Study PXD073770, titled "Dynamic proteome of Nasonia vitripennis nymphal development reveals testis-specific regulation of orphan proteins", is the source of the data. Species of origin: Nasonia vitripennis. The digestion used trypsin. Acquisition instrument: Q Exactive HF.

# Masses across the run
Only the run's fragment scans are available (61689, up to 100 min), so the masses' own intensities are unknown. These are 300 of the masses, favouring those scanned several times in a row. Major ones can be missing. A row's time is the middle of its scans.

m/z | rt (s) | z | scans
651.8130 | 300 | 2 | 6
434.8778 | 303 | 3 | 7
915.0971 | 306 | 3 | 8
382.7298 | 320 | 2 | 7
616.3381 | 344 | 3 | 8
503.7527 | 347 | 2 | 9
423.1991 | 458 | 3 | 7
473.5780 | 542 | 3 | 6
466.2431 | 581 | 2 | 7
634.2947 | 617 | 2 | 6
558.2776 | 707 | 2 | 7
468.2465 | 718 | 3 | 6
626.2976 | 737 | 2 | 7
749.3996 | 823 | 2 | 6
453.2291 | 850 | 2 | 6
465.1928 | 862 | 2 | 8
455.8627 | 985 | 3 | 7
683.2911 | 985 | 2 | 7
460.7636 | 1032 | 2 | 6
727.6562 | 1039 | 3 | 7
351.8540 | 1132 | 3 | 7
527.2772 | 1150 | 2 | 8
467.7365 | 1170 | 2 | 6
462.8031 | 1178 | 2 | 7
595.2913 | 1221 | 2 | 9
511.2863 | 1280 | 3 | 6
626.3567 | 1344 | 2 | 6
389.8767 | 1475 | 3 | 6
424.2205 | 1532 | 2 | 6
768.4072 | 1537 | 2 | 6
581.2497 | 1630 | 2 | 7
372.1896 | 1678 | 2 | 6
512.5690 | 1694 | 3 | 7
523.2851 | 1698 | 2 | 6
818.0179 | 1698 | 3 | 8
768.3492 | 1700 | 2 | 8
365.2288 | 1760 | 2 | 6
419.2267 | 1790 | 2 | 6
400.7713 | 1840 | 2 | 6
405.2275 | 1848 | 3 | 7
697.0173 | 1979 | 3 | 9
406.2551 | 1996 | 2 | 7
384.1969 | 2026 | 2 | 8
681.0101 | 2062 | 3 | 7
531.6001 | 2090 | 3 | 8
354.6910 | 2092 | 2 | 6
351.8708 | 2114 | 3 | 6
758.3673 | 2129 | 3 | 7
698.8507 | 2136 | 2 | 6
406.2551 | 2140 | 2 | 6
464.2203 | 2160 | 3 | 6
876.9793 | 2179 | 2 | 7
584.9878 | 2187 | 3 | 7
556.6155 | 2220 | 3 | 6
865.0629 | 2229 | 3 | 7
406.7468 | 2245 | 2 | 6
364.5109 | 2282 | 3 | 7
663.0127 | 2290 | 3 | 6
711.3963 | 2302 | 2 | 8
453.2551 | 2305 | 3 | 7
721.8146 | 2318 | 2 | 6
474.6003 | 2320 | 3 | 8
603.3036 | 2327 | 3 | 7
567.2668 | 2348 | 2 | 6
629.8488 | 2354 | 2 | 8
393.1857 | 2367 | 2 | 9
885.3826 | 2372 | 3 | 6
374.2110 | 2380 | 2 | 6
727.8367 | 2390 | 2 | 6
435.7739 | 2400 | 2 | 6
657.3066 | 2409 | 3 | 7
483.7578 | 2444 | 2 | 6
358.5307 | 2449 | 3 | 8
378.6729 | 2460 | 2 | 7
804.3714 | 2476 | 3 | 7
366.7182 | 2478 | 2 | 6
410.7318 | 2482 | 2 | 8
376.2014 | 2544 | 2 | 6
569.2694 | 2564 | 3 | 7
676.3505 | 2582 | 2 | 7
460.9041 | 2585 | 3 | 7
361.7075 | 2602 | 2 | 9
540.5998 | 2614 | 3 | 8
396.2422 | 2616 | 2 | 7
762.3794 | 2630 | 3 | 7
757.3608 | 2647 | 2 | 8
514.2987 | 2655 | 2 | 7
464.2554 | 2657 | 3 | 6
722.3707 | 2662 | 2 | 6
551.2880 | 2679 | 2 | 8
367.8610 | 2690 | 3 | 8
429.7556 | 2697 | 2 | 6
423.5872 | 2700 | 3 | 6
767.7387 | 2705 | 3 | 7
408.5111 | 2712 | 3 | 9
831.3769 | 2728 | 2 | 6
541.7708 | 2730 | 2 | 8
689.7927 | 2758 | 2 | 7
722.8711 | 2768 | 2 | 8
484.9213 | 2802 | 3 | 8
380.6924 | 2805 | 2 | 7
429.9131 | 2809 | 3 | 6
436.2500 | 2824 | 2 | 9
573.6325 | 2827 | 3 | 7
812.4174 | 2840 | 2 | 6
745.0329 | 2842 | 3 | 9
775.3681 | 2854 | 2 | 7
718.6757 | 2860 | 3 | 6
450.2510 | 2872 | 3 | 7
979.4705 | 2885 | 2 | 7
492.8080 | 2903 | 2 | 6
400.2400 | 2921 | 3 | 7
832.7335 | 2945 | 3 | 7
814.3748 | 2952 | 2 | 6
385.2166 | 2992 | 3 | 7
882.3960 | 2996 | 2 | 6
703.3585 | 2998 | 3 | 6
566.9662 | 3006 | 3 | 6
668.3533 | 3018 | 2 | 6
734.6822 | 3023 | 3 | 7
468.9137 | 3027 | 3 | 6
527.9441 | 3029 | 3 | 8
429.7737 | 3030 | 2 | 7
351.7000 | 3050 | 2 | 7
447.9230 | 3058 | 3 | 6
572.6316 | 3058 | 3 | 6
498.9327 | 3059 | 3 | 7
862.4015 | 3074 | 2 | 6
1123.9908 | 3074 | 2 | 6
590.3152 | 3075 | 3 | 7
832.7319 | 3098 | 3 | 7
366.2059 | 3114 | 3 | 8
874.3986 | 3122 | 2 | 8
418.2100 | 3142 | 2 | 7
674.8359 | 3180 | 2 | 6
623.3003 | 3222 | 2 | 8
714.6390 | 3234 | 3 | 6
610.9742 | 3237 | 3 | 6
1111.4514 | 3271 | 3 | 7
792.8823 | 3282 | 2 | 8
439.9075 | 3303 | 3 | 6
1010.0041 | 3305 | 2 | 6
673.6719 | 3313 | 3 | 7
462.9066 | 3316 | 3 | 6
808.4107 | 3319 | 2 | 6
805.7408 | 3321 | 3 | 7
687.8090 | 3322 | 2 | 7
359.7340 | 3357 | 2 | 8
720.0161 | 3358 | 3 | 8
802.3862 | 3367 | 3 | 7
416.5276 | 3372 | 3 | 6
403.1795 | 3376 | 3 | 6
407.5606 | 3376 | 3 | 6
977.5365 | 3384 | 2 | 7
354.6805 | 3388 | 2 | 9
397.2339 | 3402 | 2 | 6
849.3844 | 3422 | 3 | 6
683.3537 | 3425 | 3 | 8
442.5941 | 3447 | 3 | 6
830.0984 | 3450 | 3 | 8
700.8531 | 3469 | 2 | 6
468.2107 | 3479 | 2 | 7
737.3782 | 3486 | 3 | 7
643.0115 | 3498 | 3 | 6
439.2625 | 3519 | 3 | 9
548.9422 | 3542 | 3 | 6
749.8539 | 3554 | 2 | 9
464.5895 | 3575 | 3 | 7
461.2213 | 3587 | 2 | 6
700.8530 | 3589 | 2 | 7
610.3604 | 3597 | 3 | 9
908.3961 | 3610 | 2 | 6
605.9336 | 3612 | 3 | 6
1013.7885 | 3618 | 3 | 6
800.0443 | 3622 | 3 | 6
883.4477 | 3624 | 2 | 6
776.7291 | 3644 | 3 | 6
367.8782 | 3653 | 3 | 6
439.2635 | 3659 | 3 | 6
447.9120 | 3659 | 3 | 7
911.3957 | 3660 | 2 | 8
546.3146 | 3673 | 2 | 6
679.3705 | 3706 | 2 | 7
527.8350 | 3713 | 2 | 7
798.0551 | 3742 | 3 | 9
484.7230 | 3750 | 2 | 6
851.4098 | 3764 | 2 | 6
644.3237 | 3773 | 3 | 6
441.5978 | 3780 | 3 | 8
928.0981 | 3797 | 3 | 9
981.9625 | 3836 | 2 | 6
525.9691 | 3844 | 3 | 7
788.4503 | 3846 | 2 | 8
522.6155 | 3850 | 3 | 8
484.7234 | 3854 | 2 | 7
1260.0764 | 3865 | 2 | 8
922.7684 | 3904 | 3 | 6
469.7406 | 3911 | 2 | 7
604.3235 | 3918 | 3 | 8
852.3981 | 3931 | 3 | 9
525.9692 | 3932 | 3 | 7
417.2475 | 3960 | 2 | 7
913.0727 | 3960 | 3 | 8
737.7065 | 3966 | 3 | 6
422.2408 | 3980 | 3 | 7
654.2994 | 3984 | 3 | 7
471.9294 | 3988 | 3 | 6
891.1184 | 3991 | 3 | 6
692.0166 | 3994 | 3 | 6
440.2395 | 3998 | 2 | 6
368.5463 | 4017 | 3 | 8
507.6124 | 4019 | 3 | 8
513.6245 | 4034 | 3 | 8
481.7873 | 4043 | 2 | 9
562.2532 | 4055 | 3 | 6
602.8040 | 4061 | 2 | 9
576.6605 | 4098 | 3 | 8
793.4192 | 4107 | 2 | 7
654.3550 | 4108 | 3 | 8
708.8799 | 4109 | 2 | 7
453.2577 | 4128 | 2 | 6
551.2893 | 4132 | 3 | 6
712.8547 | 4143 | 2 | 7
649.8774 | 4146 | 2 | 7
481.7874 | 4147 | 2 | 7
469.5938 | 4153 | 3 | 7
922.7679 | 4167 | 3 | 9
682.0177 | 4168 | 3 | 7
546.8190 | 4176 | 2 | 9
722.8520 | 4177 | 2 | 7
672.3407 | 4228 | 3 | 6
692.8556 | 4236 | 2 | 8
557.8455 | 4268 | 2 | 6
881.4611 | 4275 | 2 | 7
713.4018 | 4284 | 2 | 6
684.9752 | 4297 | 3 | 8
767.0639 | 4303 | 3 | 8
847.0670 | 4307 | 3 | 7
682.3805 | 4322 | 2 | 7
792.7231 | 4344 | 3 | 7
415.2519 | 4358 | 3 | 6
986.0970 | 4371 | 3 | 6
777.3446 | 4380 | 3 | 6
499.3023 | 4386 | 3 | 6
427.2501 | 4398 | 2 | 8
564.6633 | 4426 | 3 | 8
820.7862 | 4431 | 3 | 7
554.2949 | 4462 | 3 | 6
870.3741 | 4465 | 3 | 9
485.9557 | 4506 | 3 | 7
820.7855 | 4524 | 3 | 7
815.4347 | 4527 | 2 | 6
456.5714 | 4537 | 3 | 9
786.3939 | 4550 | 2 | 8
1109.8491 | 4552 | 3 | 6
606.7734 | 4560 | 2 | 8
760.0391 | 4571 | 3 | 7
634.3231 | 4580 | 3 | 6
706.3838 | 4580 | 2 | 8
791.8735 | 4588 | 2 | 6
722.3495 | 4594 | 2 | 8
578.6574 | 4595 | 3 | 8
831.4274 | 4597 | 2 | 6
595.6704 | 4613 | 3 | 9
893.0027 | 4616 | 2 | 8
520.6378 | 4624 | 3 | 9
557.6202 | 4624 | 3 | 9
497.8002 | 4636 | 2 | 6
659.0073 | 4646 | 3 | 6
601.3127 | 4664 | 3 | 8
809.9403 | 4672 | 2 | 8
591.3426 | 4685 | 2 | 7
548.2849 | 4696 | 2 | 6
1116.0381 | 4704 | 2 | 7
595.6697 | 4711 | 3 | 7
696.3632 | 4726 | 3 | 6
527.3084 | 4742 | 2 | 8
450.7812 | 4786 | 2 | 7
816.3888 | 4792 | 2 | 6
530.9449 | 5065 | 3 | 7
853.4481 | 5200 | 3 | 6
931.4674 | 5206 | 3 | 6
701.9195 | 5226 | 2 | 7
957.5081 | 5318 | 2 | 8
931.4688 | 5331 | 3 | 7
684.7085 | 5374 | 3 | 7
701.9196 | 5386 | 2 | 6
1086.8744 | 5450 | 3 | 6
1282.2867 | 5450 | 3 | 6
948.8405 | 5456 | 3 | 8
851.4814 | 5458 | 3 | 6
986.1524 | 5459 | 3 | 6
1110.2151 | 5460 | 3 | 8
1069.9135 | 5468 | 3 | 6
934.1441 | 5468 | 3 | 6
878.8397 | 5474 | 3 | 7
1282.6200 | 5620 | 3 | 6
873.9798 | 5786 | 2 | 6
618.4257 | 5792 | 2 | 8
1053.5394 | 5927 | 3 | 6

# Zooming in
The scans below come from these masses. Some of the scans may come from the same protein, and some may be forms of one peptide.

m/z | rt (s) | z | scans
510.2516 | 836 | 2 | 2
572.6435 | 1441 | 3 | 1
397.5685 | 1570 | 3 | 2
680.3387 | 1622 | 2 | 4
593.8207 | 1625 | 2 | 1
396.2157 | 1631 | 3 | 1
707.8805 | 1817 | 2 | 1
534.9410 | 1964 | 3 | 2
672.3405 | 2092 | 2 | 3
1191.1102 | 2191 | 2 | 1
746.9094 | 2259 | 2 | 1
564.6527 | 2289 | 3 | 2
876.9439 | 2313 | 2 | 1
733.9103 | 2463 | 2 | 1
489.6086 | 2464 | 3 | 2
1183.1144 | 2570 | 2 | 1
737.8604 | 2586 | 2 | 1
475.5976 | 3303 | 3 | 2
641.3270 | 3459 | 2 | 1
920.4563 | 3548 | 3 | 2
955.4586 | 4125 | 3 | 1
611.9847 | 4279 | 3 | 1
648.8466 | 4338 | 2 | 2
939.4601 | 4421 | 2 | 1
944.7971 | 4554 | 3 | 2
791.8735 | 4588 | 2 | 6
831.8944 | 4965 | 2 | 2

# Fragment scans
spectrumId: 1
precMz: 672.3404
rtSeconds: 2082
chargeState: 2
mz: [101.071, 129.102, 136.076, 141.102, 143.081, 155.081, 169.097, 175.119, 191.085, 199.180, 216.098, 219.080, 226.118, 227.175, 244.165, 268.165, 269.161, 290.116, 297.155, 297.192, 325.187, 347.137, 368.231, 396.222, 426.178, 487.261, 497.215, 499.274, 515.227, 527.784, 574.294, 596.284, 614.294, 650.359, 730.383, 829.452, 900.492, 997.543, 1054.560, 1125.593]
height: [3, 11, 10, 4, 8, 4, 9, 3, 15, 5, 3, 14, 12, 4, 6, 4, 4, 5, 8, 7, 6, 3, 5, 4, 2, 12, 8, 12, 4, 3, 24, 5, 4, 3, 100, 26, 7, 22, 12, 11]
Candidate: SMAGPAVGVSPQSR (secure, 99%)
Source protein: Polyadenylate-binding protein (100113726, A0A7M7J6Q0)
Interpreted peaks:
y7	730.383
y8	829.452
y5	574.294
y10	997.543
a2	191.085
b2	219.080
y11	1054.560
int(PQ)	226.118
y10++	499.274
y4	487.261
y12	1125.593
int(PA)	169.097
int(AGPA)	297.155
b6-H2O	497.215
y9	900.492
int(GPAV)	325.187
b3	290.116
b7-H2O	596.284
int(GP)	155.081
int(PAV)	268.165
b7	614.294
int(PA-CO)	141.102
b6	515.227
y1	175.119
y11++	527.784
b4	347.137
int(QS)	216.098
Q immonium	101.071
b5-H2O	426.178

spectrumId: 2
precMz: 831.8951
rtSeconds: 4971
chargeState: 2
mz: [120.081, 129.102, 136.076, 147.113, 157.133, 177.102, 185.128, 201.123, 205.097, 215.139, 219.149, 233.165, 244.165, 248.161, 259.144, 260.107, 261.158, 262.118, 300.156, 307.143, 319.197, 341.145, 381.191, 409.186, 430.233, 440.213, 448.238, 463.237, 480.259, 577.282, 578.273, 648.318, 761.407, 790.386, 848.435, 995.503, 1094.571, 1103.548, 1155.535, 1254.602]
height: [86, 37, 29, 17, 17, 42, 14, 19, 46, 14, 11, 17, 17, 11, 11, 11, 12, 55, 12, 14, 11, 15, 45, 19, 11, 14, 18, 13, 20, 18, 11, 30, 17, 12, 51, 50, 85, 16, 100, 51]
Candidate: GFGFVC[Carbamidomethyl]FSLAEEATK (secure, 99%)
Source protein: Polyadenylate-binding protein (100113726, A0A7M7J6Q0)
Interpreted peaks:
y10	1155.535
F immonium	120.081
b3	262.118
y8	848.435
y11	1254.602
y9	995.503
b2	205.097
a4	381.191
a2	177.102
y1-H2O	129.102
y6	648.318
int(SL)	201.123
b4	409.186
y5	577.282
y4	448.238
y7	761.407
y1	147.113
int(LA-CO)	157.133
int(LA)	185.128
y2	248.161
int(VC[Carbamidomethyl])	260.107
y3	319.197
y4-H2O	430.233
y10++	578.273

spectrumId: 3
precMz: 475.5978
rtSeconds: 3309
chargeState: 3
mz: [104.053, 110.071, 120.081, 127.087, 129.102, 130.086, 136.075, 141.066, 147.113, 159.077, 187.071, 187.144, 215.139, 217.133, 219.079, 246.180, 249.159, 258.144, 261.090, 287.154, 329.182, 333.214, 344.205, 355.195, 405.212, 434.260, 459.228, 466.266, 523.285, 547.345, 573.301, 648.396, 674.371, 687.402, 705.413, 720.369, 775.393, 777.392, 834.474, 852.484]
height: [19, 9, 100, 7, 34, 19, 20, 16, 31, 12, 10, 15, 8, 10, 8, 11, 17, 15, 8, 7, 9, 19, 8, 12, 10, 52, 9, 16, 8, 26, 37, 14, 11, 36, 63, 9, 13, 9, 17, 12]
Candidate: KEFAPFGTITSVK (secure, 99%)
Source protein: Polyadenylate-binding protein (100113726, A0A7M7J6Q0)
Interpreted peaks:
F immonium	120.081
y7	705.413
y4	434.260
b5	573.301
y7-H2O	687.402
y1-H2O	129.102
y1	147.113
y5	547.345
y3	333.214
y1-NH3	130.086
y8-H2O	834.474
int(GT-H2O)	141.066
y9-H2O++	466.266
b2	258.144
int(TI-CO)	187.144
y6	648.396
y8	852.484
int(GT)	159.077
y2	246.180
b3	405.212
b6	720.369
b7	777.392
b4-NH3	459.228
y7-H2O++	344.205
int(TI)	215.139
b5++	287.154

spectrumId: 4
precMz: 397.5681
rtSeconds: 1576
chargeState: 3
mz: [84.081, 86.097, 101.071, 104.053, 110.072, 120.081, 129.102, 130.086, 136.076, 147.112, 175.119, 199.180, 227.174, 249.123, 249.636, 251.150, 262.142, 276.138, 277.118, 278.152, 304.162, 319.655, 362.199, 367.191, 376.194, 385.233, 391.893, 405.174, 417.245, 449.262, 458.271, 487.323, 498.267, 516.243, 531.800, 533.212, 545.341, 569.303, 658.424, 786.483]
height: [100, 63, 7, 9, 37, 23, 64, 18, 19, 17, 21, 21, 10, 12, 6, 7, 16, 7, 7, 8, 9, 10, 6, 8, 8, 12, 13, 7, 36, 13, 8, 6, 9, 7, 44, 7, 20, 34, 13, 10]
Candidate: KFEQLKIER (secure, 99%)
Source protein: Polyadenylate-binding protein (100113726, A0A7M7J6Q0)
Interpreted peaks:
K-NH3 immonium	84.081
L/I immonium	86.097
y8++	531.800
y3	417.245
F immonium	120.081
y1	175.119
y4	545.341
y7-H2O++	449.262
prec-NH3+++	391.893
y5	658.424
y6-NH3++	385.233
y6	786.483
y2	304.162
y7++	458.271
Q immonium	101.071
int(FEQ)	405.174
b4-NH3	516.243

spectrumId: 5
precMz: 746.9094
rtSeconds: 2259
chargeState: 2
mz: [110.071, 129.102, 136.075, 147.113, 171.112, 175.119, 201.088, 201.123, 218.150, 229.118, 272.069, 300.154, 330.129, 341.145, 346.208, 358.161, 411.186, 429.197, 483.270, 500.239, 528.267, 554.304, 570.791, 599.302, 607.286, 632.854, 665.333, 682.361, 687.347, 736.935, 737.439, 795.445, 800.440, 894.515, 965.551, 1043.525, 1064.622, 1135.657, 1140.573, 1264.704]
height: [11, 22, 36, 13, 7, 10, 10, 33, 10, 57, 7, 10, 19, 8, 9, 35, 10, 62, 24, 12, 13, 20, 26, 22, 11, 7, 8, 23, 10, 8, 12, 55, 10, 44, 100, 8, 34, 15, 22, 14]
Candidate: VEEAVAVLQAHQAK (secure, 99%)
Source protein: Polyadenylate-binding protein (100113726, A0A7M7J6Q0)
Interpreted peaks:
y9	965.551
b4	429.197
b2	229.118
y7	795.445
y8	894.515
b3	358.161
y10	1064.622
a2	201.123
y4	483.270
y6	682.361
b6	599.302
y1-H2O	129.102
y5	554.304
int(EEA)	330.129
y11	1135.657
y12	1264.704
y1	147.113
b5	528.267
H immonium	110.071
int(EAV)	300.154
y2	218.150
int(EA)	201.088
b4-H2O	411.186
y3	346.208
y6-NH3	665.333
y12++	632.854
int(AV)	171.112

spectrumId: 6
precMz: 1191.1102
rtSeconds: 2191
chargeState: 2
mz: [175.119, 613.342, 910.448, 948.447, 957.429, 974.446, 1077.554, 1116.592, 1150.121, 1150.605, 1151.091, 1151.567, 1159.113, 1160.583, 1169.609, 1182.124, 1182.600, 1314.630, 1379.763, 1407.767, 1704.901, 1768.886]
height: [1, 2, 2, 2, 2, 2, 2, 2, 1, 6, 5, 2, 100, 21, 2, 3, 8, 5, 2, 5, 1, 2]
Candidate: NALSARPITGQQAVPGAANM[Oxidation]QNR (uncertain, 60%)
Source protein: Polyadenylate-binding protein (100113726, A0A7M7J6Q0), if the peptide is right
Interpreted peaks:
prec-CH4SO++	1159.113
prec-NH3++	1182.600
b14	1407.767
y9	974.446
y9-NH3	957.429
y9-CH4SO	910.448
b6	613.342
y17	1768.886
y1	175.119

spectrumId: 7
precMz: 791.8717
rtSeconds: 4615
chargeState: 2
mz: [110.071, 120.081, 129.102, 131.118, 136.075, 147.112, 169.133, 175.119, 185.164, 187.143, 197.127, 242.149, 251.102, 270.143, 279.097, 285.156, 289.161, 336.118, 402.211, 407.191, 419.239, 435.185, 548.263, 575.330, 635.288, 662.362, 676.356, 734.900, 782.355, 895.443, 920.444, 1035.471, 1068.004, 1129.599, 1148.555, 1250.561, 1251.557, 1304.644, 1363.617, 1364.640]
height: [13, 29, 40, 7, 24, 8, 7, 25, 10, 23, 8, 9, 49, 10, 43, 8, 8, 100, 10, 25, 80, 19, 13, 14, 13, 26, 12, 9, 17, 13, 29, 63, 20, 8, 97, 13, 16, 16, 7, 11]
Candidate: no confident match

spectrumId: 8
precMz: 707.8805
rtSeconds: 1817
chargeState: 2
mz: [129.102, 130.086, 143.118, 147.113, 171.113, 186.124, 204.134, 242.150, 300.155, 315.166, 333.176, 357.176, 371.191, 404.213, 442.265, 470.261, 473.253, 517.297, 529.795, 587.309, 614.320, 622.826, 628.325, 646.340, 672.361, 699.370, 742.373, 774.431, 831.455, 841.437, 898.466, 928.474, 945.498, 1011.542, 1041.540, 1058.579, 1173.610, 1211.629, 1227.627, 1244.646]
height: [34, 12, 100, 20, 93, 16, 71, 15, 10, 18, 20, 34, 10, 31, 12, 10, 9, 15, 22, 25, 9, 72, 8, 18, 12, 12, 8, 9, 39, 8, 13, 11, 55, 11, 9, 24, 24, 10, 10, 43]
Candidate: AVADLNGKEIAEGK (secure, 99%)
Source protein: Polyadenylate-binding protein (100113726, A0A7M7J6Q0)
Interpreted peaks:
a2	143.118
b2	171.113
y12++	622.826
y2	204.134
y9	945.498
y12	1244.646
y8	831.455
b4	357.176
y1-H2O	129.102
y4	404.213
y11++	587.309
y11	1173.610
y10	1058.579
y10++	529.795
y1	147.113
y3	333.176
y6	646.340
y3-H2O	315.166
y2-H2O	186.124
y5	517.297
b3	242.150
b9	898.466
a5	442.265
y1-NH3	130.086
y13++	672.361
prec-NH3++	699.370
y9-NH3	928.474
b10	1011.542
int(ADL)	300.155
y12-NH3	1227.627
b5	470.261
b12	1211.629
int(IAEG)	371.191
y9++	473.253
y7	774.431
y6-H2O	628.325

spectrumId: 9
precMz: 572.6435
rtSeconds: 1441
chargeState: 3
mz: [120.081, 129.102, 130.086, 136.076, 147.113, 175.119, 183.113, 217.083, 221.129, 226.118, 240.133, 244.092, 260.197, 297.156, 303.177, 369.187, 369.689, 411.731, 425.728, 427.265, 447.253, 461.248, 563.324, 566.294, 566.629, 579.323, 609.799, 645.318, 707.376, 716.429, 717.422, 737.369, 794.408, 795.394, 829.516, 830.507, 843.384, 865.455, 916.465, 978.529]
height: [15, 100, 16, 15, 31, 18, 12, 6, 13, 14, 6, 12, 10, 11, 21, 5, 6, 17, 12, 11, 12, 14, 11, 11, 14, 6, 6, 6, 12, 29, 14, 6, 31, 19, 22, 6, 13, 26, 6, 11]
Candidate: EDRKAHLASQYLQR as its M+1 isotope (secure, 99%)
Source protein: Polyadenylate-binding protein (100113726, A0A7M7J6Q0)
Interpreted peaks:
y6	794.408
y7	865.455
y2	303.177
y1	175.119
Y immonium	136.076
b8++	461.248
prec-NH3+++	566.629
b7++	425.728
y5	707.376
prec-H2O+++	566.294
y8	978.529
b6	737.369
a2	217.083
b6++ isotope	369.689
y4	579.323
b6++	369.187

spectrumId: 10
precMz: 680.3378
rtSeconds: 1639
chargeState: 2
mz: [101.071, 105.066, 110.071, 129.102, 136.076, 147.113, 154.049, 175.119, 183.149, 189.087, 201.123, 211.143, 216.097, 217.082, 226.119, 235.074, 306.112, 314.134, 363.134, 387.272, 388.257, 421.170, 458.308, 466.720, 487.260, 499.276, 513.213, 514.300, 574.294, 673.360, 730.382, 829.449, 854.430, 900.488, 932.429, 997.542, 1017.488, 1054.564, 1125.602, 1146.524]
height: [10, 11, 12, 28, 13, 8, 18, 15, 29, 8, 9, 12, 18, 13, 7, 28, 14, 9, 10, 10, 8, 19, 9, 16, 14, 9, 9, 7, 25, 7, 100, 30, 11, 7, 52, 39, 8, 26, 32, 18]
Compared with scan 1, this peptide measures about 15.99 Da heavier. Recurring here: scan 1's y5, y7, y8, y9, y10, y10++, y11 and y12. Moved by the same mass: scan 1's b2 to 235.074, b3 to 306.112, b4 to 363.134.
Candidate: SM[Oxidation]AGPAVGVSPQSR (secure, 99%)
Source protein: Polyadenylate-binding protein (100113726, A0A7M7J6Q0)
Interpreted peaks:
y7	730.382
y10	997.542
y12	1125.602
y8	829.449
b2	235.074
y11	1054.564
y5	574.294
int(QS)	216.097
y1	175.119
y4	487.260
b3	306.112
b4	363.134
Q immonium	101.071
b6-H2O	513.213
y10++	499.276
int(PQ)	226.119
y6	673.360
y9	900.488

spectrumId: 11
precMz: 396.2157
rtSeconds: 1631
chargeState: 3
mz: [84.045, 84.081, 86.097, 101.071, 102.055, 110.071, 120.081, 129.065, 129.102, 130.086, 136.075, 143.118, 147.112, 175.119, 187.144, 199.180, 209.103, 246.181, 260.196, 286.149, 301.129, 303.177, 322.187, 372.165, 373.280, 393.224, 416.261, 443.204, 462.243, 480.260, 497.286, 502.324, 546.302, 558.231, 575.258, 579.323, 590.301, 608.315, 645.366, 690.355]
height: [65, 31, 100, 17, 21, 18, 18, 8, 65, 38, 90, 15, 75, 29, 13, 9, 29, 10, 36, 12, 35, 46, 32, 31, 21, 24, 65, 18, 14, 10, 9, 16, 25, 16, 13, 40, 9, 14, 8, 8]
Candidate: AHLASQYLQR (secure, 99%)
Source protein: Polyadenylate-binding protein (100113726, A0A7M7J6Q0)
Interpreted peaks:
L/I immonium	86.097
Y immonium	136.075
Q-NH3 immonium	84.045
y3	416.261
y2	303.177
y4	579.323
b3	322.187
b2	209.103
y1	175.119
b4	393.224
H immonium	110.071
Q immonium	101.071
b5-H2O	462.243
b6	608.315
y2-NH3	286.149
b5	480.260
b6-H2O	590.301
y5-NH3	690.355

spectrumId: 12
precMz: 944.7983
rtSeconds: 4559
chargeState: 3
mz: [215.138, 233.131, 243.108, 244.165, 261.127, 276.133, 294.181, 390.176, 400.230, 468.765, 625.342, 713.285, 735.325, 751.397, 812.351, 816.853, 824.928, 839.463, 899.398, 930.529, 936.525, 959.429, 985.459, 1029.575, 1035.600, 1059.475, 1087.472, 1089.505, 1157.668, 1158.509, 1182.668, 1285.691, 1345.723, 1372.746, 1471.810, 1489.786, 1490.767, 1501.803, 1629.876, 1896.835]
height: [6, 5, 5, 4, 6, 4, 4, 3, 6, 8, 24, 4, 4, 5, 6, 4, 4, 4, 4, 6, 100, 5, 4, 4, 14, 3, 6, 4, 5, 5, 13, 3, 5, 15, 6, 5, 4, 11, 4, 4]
Candidate: MQHMGQVFQAGGAGSYFVPTLPQPQR (secure, 99%)
Source protein: Polyadenylate-binding protein (100113726, A0A7M7J6Q0)
Interpreted peaks:
y8	936.525
y5	625.342
y9	1035.600
y10	1182.668
y8++	468.765
b9	1087.472
int(TL)	215.138
b7	812.351
y3	400.230
int(GGAG)	243.108
b10	1158.509
y11	1345.723
y13	1489.786
b8	959.429
b15-H2O++	735.325
int(FQ)	276.133
y7	839.463
b16-H2O++	816.853
b17++	899.398
b6	713.285
b18	1896.835

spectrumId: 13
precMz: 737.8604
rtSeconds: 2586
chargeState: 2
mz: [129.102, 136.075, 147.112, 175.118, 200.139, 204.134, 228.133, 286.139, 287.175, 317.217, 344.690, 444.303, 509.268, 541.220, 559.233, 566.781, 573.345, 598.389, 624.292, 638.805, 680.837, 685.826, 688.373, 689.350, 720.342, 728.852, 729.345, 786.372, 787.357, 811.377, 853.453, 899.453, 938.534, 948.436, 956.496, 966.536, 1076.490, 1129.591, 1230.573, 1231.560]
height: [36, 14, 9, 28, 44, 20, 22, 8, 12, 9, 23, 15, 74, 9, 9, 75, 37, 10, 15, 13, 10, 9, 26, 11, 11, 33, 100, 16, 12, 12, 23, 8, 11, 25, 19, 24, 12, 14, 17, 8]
Candidate: NLDDTIDDERLR (secure, 99%)
Source protein: Polyadenylate-binding protein (100113726, A0A7M7J6Q0)
Interpreted peaks:
prec-NH3++	729.345
y9++	566.781
y8++	509.268
a2	200.139
y4	573.345
prec-H2O++	728.852
y1	175.118
y5	688.373
b2	228.133
y6-NH3	786.372
y10++	624.292
y3	444.303
y11++	680.837
b5	559.233
b5-H2O	541.220
y7-NH3	899.453

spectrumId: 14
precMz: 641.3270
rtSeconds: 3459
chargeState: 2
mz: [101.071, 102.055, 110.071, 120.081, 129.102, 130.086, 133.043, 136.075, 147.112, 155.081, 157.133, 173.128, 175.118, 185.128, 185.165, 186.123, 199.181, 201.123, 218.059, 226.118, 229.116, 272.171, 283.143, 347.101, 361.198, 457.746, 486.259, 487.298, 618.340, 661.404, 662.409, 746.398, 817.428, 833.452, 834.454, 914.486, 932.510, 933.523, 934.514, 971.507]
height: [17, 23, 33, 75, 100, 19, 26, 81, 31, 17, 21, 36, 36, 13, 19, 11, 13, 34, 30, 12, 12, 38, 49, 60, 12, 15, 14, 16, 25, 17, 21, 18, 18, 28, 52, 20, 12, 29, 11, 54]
Candidate: FYGPAQMAQIR (secure, 99%)
Source protein: Polyadenylate-binding protein (100113726, A0A7M7J6Q0)
Interpreted peaks:
Y immonium	136.075
F immonium	120.081
y9	971.507
a2	283.143
y1	175.118
y5	618.340
y8	914.486
y6	746.398
y7	817.428
Q immonium	101.071
y4	487.298
y8++	457.746
y9++	486.259
int(GPA)	226.118

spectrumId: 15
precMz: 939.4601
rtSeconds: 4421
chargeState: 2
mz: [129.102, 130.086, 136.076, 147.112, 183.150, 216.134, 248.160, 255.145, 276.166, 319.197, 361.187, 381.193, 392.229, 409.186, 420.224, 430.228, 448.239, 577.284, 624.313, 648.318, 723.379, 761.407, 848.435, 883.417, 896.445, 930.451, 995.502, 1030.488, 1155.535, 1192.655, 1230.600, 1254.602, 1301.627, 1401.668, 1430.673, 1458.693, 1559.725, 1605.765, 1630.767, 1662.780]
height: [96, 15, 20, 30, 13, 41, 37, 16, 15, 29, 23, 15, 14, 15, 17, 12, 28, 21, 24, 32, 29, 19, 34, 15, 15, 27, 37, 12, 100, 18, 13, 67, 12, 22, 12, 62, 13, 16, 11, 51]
Compared with scan 2, this peptide measures about 215.13 Da heavier. The peaks in common include that scan's y4, y5, y6, y7, y8, y9, y10 and y11. Shifted by that mass: that scan's b2 to 420.224 (b4 here), b4 to 624.313 (b6 here).
Candidate: SKGFGFVC[Carbamidomethyl]FSLAEEATK (secure, 99%)
Source protein: Polyadenylate-binding protein (100113726, A0A7M7J6Q0)
Interpreted peaks:
y10	1155.535
y1-H2O	129.102
y11	1254.602
y13	1458.693
y15	1662.780
b2	216.134
y2	248.160
y9	995.502
y8	848.435
y6	648.318
y1	147.112
b7	723.379
y3	319.197
y4	448.239
prec-H2O++	930.451
b6	624.313
y12	1401.668
y5	577.284
y7	761.407
b4	420.224
y14	1605.765
b3-H2O	255.145
int(GFGF)	409.186
b8	883.417
y1-NH3	130.086
a4	392.229
b11	1230.600
b14	1559.725
y4-H2O	430.228
b13	1430.673
b12	1301.627
b9	1030.488
b15	1630.767

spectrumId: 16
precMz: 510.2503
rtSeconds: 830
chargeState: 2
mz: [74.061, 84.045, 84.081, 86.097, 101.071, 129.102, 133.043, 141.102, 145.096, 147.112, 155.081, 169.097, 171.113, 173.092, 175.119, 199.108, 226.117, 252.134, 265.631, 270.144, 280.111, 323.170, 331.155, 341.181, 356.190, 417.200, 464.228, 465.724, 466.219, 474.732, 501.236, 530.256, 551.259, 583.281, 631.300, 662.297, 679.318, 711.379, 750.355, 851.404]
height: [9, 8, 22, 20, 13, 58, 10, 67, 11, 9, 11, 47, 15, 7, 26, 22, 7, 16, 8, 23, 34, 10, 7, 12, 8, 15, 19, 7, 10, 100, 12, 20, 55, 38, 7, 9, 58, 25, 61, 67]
Candidate: APTAQSSMAR (secure, 99%)
Source protein: Polyadenylate-binding protein (100113726, A0A7M7J6Q0)
Interpreted peaks:
y9++	474.732
a2	141.102
y8	851.404
y7	750.355
y6	679.318
y5	551.259
b2	169.097
y1	175.119
b3	270.144
int(PT)	199.108
y4	464.228
b3-H2O	252.134
int(PT-CO)	171.113
y8-H2O++	417.200
Q immonium	101.071
b4	341.181
int(TA-CO)	145.096
int(TA-H2O)	155.081
b4-H2O	323.170
y9-NH3++	466.219
y6-NH3	662.297
T immonium	74.061
Q-NH3 immonium	84.045
y6-H2O++	331.155
int(TA)	173.092
y9-H2O++	465.724

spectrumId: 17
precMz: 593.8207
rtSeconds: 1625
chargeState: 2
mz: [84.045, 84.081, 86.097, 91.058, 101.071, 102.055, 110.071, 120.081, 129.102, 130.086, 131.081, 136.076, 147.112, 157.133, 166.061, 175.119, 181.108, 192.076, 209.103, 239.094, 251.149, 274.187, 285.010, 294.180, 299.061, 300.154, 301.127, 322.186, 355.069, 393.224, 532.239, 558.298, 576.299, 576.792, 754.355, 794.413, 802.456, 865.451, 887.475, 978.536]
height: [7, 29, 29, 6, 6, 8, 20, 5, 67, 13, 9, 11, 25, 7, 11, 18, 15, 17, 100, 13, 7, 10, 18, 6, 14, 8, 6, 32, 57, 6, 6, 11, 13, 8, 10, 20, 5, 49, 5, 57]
Same neutral mass as scan 11, at another charge and at about the same time. Recurring here: that scan's b2, b3, b4 and y1.
Candidate: AHLASQYLQR (secure, 99%)
Source protein: Polyadenylate-binding protein (100113726, A0A7M7J6Q0)
Interpreted peaks:
b2	209.103
y8	978.536
y7	865.451
b3	322.186
L/I immonium	86.097
y6	794.413
H immonium	110.071
y1	175.119
a2	181.108
y9++	558.298
Y immonium	136.076
b7-NH3	754.355
int(HL)	251.149
Q-NH3 immonium	84.045
Q immonium	101.071
b4	393.224

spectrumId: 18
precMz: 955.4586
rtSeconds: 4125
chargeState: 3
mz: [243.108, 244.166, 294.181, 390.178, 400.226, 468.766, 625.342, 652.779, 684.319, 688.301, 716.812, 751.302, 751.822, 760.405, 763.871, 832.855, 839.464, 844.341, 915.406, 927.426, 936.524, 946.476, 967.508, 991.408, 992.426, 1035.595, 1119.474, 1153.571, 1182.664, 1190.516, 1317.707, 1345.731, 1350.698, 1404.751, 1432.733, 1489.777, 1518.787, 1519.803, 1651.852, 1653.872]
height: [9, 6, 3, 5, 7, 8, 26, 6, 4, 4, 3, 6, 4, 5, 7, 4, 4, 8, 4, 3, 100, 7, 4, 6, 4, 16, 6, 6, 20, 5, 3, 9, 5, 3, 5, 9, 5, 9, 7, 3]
Relative to scan 12, the neutral mass is about 31.98 Da heavier. The peaks in common include that scan's y5, y7, y8, y8++, y9, y10, y11 and y13. Shifted by that mass, divided by the ion's charge: that scan's b7 to 844.341, b8 to 991.408, b9 to 1119.474, b10 to 1190.516, b17++ to 915.406.
Candidate: M[Oxidation]QHM[Oxidation]GQVFQAGGAGSYFVPTLPQPQR (secure, 99%)
Source protein: Polyadenylate-binding protein (100113726, A0A7M7J6Q0)
Interpreted peaks:
y8	936.524
y5	625.342
y10	1182.664
y9	1035.595
y13	1489.777
y11	1345.731
int(GGAG)	243.108
y8++	468.766
b7	844.341
y3	400.226
b8	991.408
b9	1119.474
b12++	652.779
b10	1190.516
y12	1432.733
b13++	688.301
b15-NH3++	751.822
b17++	915.406
b16-H2O++	832.855
y7	839.464
b14++	716.812

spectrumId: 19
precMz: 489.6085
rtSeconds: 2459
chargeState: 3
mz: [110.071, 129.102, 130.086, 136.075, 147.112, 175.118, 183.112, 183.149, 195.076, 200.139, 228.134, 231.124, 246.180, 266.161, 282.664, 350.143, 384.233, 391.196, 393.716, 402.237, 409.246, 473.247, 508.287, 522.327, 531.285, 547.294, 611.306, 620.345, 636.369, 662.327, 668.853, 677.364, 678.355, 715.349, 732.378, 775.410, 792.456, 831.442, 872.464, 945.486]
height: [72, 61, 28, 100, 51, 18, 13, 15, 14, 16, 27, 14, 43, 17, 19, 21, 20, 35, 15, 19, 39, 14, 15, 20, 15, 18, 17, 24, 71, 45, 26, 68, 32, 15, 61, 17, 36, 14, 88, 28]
Candidate: LNRYQGVNLYVK (secure, 99%)
Source protein: Polyadenylate-binding protein (100113726, A0A7M7J6Q0)
Interpreted peaks:
Y immonium	136.075
y5	636.369
y11++	677.364
b6	732.378
y1-H2O	129.102
y1	147.112
y2	246.180
y3	409.246
y7	792.456
int(NLY)	391.196
y1-NH3	130.086
b8	945.486
b2	228.134
y11-NH3++	668.853
y10++	620.345
y4	522.327
b3	384.233
b4	547.294
a2	200.139
b6-NH3	715.349
b8++	473.247
b7	831.442

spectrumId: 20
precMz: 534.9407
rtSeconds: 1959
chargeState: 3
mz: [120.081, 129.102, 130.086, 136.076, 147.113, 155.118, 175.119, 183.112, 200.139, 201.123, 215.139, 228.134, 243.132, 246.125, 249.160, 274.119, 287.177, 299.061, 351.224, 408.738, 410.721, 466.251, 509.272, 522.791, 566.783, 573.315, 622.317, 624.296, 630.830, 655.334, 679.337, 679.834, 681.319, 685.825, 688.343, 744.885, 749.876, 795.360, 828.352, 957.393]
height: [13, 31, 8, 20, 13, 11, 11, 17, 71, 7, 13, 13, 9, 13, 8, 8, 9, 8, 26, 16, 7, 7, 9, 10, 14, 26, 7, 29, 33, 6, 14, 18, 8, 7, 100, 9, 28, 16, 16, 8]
Relative to scan 13, the neutral mass is about 128.09 Da heavier. Shared peaks include scan 13's b2. Moved by the same mass, divided by the ion's charge: scan 13's y8++ to 573.315 (y9++ here), y9++ to 630.830 (y10++ here), y10++ to 688.343 (y11++ here), y11++ to 744.885 (y12++ here).
Candidate: NLDDTIDDERLRK (secure, 99%)
Source protein: Polyadenylate-binding protein (100113726, A0A7M7J6Q0)
Interpreted peaks:
y11++	688.343
a2	200.139
y10++	630.830
y1-H2O	129.102
y9++	573.315
y5++	351.224
y11-NH3++	679.834
y6++	408.738
y11-H2O++	679.337
y1	147.113
int(TI)	215.139
b2	228.134
y8++	522.791
y12++	744.885
y1-NH3	130.086
y7++	466.251
y10-NH3++	622.317

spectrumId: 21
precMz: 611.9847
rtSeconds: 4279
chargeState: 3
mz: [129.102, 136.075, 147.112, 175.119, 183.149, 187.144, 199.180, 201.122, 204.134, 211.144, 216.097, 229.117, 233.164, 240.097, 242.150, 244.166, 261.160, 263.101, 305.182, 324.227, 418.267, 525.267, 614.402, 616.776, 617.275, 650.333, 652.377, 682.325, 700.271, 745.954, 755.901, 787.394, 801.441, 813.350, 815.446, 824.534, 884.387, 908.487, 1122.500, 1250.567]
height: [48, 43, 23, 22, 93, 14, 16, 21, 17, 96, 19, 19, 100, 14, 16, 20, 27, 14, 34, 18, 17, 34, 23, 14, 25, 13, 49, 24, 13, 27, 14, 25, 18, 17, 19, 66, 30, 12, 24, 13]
Candidate: LFPLIQC[Carbamidomethyl]M[Oxidation]YPHLTGK (secure, 99%)
Source protein: Polyadenylate-binding protein (100113726, A0A7M7J6Q0)
Interpreted peaks:
a2	233.164
int(PL)	211.144
int(PL-CO)	183.149
y6	652.377
y1-H2O	129.102
Y immonium	136.075
y3	305.182
y13+++	525.267
b2	261.160
y10-NH3++	617.275
y13++	787.394
y9	1122.500
y11++	682.325
y1	147.112
y4-NH3++	201.122
y7	815.446
int(PLI)	324.227
y2	204.134
y4	418.267
int(IQ)	242.150
y10-H2O++	616.776
y10	1250.567
y11-CH4SO++	650.333

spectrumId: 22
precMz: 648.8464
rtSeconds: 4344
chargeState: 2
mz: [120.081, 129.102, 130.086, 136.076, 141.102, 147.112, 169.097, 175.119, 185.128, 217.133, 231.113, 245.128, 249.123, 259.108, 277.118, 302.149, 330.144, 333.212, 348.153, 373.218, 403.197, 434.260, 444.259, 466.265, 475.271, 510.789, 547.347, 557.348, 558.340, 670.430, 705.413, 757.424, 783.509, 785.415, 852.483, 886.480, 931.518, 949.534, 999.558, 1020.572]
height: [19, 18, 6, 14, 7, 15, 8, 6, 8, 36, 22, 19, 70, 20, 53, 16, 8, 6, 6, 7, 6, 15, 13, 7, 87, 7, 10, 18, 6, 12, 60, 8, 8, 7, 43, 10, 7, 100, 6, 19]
Compared with scan 3, this peptide measures about 128.09 Da lighter. Recurring here: scan 3's y1, y3, y4, y5, y7 and y8. Moved by the same mass: scan 3's b3 to 277.118 (b2 here).
Candidate: EFAPFGTITSVK (secure, 99%)
Source protein: Polyadenylate-binding protein (100113726, A0A7M7J6Q0)
Interpreted peaks:
y9	949.534
y9++	475.271
a2	249.123
y7	705.413
b2	277.118
y8	852.483
int(PF-CO)	217.133
b2-H2O	259.108
y10	1020.572
F immonium	120.081
int(PF)	245.128
y1-H2O	129.102
int(PFG)	302.149
y1	147.112
y4	434.260
y5	547.347
b3-H2O	330.144
int(AP)	169.097
y10++	510.789
y9-H2O++	466.265
int(AP-CO)	141.102
y9-H2O	931.518
y1-NH3	130.086
b3	348.153
y3	333.212
int(PFGT)	403.197

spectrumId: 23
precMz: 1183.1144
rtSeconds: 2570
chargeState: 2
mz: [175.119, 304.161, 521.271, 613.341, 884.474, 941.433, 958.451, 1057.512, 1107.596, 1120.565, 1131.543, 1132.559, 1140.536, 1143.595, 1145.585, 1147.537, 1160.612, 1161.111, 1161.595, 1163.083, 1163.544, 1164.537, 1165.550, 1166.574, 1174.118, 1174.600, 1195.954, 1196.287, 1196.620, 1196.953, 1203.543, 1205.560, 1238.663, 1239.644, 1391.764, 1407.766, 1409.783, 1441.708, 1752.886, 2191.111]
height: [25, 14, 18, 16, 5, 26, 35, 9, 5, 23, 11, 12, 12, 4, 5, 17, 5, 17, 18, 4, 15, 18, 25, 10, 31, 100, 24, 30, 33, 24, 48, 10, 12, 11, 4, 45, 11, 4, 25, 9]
Candidate: NALSARPITGQQAVPGAANMQNR (uncertain, 60%)
Source protein: Polyadenylate-binding protein (100113726, A0A7M7J6Q0), if the peptide is right
Interpreted peaks:
prec-NH3++	1174.600
b14	1407.766
y9	958.451
prec-H2O++	1174.118
y9-NH3	941.433
y1	175.119
y17	1752.886
b6	613.341
y10	1057.512
b22	2191.111
y14	1441.708

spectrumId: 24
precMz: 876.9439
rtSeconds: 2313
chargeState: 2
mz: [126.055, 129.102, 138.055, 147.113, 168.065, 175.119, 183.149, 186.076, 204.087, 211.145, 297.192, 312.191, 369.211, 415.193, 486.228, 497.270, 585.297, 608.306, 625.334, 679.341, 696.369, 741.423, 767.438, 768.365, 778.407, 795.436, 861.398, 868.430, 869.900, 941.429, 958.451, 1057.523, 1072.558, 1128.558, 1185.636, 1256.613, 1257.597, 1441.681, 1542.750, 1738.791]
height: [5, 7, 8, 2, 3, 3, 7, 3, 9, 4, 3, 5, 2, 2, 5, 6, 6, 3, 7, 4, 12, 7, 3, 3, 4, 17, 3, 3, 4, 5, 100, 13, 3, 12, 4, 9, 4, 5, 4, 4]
Candidate: PITGQQAVPGAANMQNR (secure, 99%)
Source protein: Polyadenylate-binding protein (100113726, A0A7M7J6Q0)
Interpreted peaks:
y9	958.451
b8	795.436
y10	1057.523
y11	1128.558
b7	696.369
y12	1256.613
b6	625.334
a2	183.149
b5	497.270
b3	312.191
y14	1441.681
y9-NH3	941.429
b2	211.145
y15	1542.750
b7-NH3	679.341
b8-NH3	778.407
prec-NH3++	868.430
y8	861.398
a8	767.438
y1	175.119
b6-NH3	608.306
b4	369.211
int(TGQQ)	415.193

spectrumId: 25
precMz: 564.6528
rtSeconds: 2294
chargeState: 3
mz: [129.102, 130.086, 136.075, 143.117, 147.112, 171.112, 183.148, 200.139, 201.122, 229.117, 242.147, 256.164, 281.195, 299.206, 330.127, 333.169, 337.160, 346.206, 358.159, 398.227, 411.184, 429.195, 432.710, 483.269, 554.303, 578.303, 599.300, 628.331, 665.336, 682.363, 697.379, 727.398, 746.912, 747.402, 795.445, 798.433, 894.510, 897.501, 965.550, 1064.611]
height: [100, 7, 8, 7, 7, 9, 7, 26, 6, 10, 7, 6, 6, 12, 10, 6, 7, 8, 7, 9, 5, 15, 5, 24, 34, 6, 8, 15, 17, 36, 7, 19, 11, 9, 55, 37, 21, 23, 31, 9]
Relative to scan 5, this peptide measures about 199.13 Da heavier. The peaks in common include scan 5's y3, y4, y5, y6, y7, y8, y9 and y10. Shifted by that mass: scan 5's b4 to 628.331 (b6 here), b5 to 727.398 (b7 here), b6 to 798.433 (b8 here).
Candidate: AKVEEAVAVLQAHQAK (secure, 99%)
Source protein: Polyadenylate-binding protein (100113726, A0A7M7J6Q0)
Interpreted peaks:
y1-H2O	129.102
y7	795.445
b8	798.433
y6	682.363
y5	554.303
y9	965.550
b2	200.139
y4	483.269
b9	897.501
y8	894.510
b7	727.398
y6-NH3	665.336
int(VEEA)	429.195
b6	628.331
b3	299.206
y14++	746.912
int(VE)	229.117
int(EEA)	330.127
y7++	398.227
y10	1064.611
int(AV)	171.112
y3	346.206
int(LQ)	242.147
y1-NH3	130.086
y13++	697.379
int(VEE)	358.159
int(QAH)	337.160
y1	147.112
int(AV-CO)	143.117
b3-H2O	281.195
y2-NH3	201.122
y6-NH3++	333.169

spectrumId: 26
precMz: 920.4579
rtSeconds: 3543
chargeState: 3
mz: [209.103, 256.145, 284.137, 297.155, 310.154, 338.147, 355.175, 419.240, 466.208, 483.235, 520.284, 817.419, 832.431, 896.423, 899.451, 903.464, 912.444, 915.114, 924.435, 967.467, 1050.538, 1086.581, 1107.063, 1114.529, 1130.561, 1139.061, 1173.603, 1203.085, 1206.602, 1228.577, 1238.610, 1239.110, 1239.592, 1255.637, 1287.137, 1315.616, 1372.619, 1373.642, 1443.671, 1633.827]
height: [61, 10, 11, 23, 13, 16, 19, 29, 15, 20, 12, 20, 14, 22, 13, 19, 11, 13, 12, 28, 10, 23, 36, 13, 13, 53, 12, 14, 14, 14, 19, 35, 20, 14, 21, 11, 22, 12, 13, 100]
Candidate: WPAQPVRPNAQAAGSNFATM[Oxidation]QTPFR (secure, 99%)
Source protein: Polyadenylate-binding protein (100113726, A0A7M7J6Q0)
Interpreted peaks:
y21++	1139.061
y21-CH4SO++	1107.063
y23++ isotope	1239.110
y3	419.240
y8	967.467
int(PAQ)	297.155
y12	1372.619
y7	896.423
y24++	1287.137
b4	483.235
y23++	1238.610
y8-CH4SO	903.464
b3	355.175
b4-NH3	466.208
y7-CH4SO	832.431
y10	1228.577
y22++	1203.085
y13	1443.671
y9	1114.529
y21-NH3++	1130.561
y4	520.284
b2	284.137
y11	1315.616
a2	256.145
y9-CH4SO	1050.538

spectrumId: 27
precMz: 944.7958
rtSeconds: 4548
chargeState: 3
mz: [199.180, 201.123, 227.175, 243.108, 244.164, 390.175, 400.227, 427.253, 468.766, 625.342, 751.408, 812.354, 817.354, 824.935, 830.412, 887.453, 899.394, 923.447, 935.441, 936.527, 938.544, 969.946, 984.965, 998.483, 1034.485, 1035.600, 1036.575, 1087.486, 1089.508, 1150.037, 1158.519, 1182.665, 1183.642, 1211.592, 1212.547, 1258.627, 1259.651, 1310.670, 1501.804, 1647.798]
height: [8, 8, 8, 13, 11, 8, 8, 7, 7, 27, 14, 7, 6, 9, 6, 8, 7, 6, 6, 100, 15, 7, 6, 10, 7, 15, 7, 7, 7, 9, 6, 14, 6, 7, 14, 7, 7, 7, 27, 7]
The same precursor as scan 12 and at about the same time. Shared peaks include scan 12's b10, b17++, y3, y5, y8, y8++, y9 and y10.
Candidate: MQHMGQVFQAGGAGSYFVPTLPQPQR (probable, 90%)
Source protein: Polyadenylate-binding protein (100113726, A0A7M7J6Q0)
Interpreted peaks:
y8	936.527
y5	625.342
y9	1035.600
y10	1182.665
int(GGAG)	243.108
y3	400.227
y8++	468.766
b9	1087.486
b7	812.354
b17++	899.394
b10	1158.519
b16-NH3++	817.354

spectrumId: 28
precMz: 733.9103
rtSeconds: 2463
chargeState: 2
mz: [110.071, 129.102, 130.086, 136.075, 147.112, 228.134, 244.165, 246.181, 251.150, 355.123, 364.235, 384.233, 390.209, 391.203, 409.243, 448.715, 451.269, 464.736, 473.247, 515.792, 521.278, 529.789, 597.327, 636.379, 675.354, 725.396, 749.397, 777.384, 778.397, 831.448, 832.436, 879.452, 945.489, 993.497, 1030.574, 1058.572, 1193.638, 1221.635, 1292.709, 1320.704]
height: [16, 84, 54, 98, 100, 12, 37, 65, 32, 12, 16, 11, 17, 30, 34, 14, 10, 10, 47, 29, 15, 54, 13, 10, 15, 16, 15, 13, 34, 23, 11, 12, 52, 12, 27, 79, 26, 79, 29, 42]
Same neutral mass as scan 19, in a different charge state and at about the same time. The peaks in common include that scan's b2, b3, b7, b8, b8++, y1, y2 and y3.
Candidate: LNRYQGVNLYVK (secure, 99%)
Source protein: Polyadenylate-binding protein (100113726, A0A7M7J6Q0)
Interpreted peaks:
y1	147.112
Y immonium	136.075
y1-H2O	129.102
b9	1058.572
b10	1221.635
y2	246.181
b9++	529.789
y1-NH3	130.086
b8	945.489
b8++	473.247
b11	1320.704
y3	409.243
a11	1292.709
a9	1030.574
a10	1193.638
b7	831.448
prec-NH3++	725.396
b5	675.354
b9-NH3++	521.278
b2	228.134
b3	384.233
b8-NH3++	464.736

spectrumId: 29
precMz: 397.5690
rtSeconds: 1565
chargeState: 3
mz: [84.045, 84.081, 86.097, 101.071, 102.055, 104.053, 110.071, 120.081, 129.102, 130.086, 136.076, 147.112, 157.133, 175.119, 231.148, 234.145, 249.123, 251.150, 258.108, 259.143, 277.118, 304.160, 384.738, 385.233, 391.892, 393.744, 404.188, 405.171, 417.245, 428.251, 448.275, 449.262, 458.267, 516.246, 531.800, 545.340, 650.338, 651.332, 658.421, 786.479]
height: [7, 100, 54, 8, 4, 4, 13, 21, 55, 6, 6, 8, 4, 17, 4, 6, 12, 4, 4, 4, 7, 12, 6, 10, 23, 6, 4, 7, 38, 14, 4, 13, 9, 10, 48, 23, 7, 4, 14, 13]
Same precursor as scan 4 and at about the same time. The peaks in common include that scan's y1, y2, y3, y4, y5, y6, y7++ and y8++.
Candidate: KFEQLKIER (secure, 99%)
Source protein: Polyadenylate-binding protein (100113726, A0A7M7J6Q0)
Interpreted peaks:
K-NH3 immonium	84.081
L/I immonium	86.097
y8++	531.800
y3	417.245
y4	545.340
prec-NH3+++	391.892
F immonium	120.081
y1	175.119
y5	658.421
y7-H2O++	449.262
y6	786.479
int(FE-CO)	249.123
y2	304.160
y6-NH3++	385.233
b4-NH3	516.246
y7++	458.267
Q immonium	101.071
int(FE)	277.118
E-H2O immonium	84.045
y6-H2O++	384.738
y6++	393.744
int(EQ)	258.108
b2-NH3	259.143
E immonium	102.055

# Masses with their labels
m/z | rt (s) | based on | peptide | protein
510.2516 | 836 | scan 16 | APTAQSSMAR | Polyadenylate-binding protein (A0A7M7J6Q0)
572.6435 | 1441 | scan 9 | EDRKAHLASQYLQR as its M+1 isotope | Polyadenylate-binding protein (A0A7M7J6Q0)
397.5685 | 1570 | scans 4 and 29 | KFEQLKIER | Polyadenylate-binding protein (A0A7M7J6Q0)
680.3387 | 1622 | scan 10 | SM[Oxidation]AGPAVGVSPQSR | Polyadenylate-binding protein (A0A7M7J6Q0)
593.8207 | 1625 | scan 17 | AHLASQYLQR | Polyadenylate-binding protein (A0A7M7J6Q0)
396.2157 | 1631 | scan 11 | AHLASQYLQR | Polyadenylate-binding protein (A0A7M7J6Q0)
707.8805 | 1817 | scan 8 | AVADLNGKEIAEGK | Polyadenylate-binding protein (A0A7M7J6Q0)
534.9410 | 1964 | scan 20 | NLDDTIDDERLRK | Polyadenylate-binding protein (A0A7M7J6Q0)
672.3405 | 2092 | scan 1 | SMAGPAVGVSPQSR | Polyadenylate-binding protein (A0A7M7J6Q0)
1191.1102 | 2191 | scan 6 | NALSARPITGQQAVPGAANM[Oxidation]QNR (uncertain) | Polyadenylate-binding protein (A0A7M7J6Q0), if the peptide is right
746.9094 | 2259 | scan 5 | VEEAVAVLQAHQAK | Polyadenylate-binding protein (A0A7M7J6Q0)
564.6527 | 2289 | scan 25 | AKVEEAVAVLQAHQAK | Polyadenylate-binding protein (A0A7M7J6Q0)
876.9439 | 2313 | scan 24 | PITGQQAVPGAANMQNR | Polyadenylate-binding protein (A0A7M7J6Q0)
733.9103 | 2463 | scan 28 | LNRYQGVNLYVK | Polyadenylate-binding protein (A0A7M7J6Q0)
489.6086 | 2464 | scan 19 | LNRYQGVNLYVK | Polyadenylate-binding protein (A0A7M7J6Q0)
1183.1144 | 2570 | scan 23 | NALSARPITGQQAVPGAANMQNR (uncertain) | Polyadenylate-binding protein (A0A7M7J6Q0), if the peptide is right
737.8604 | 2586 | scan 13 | NLDDTIDDERLR | Polyadenylate-binding protein (A0A7M7J6Q0)
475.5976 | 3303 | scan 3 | KEFAPFGTITSVK | Polyadenylate-binding protein (A0A7M7J6Q0)
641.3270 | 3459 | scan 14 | FYGPAQMAQIR | Polyadenylate-binding protein (A0A7M7J6Q0)
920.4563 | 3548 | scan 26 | WPAQPVRPNAQAAGSNFATM[Oxidation]QTPFR | Polyadenylate-binding protein (A0A7M7J6Q0)
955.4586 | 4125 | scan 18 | M[Oxidation]QHM[Oxidation]GQVFQAGGAGSYFVPTLPQPQR | Polyadenylate-binding protein (A0A7M7J6Q0)
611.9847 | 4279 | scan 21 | LFPLIQC[Carbamidomethyl]M[Oxidation]YPHLTGK | Polyadenylate-binding protein (A0A7M7J6Q0)
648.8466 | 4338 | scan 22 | EFAPFGTITSVK | Polyadenylate-binding protein (A0A7M7J6Q0)
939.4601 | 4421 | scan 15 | SKGFGFVC[Carbamidomethyl]FSLAEEATK | Polyadenylate-binding protein (A0A7M7J6Q0)
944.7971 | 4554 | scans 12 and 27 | MQHMGQVFQAGGAGSYFVPTLPQPQR | Polyadenylate-binding protein (A0A7M7J6Q0)
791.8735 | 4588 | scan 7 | unknown | -
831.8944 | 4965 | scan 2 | GFGFVC[Carbamidomethyl]FSLAEEATK | Polyadenylate-binding protein (A0A7M7J6Q0)

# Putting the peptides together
- Scans 1, 2, 3, 4, 5, 8, 9, 10, 11, 12, 13, 14, 15, 16, 17, 18, 19, 20, 21, 22, 24, 25, 26, 27, 28 and 29: 20 peptides of Polyadenylate-binding protein (100113726, A0A7M7J6Q0). These scans cover residues 248-261, 281-326, 334-350, 374-387, 393-429, 434-458, 463-472, 479-509, 567-581 and 606-621 of its 627 residues. Scans 6 and 23 may belong here too.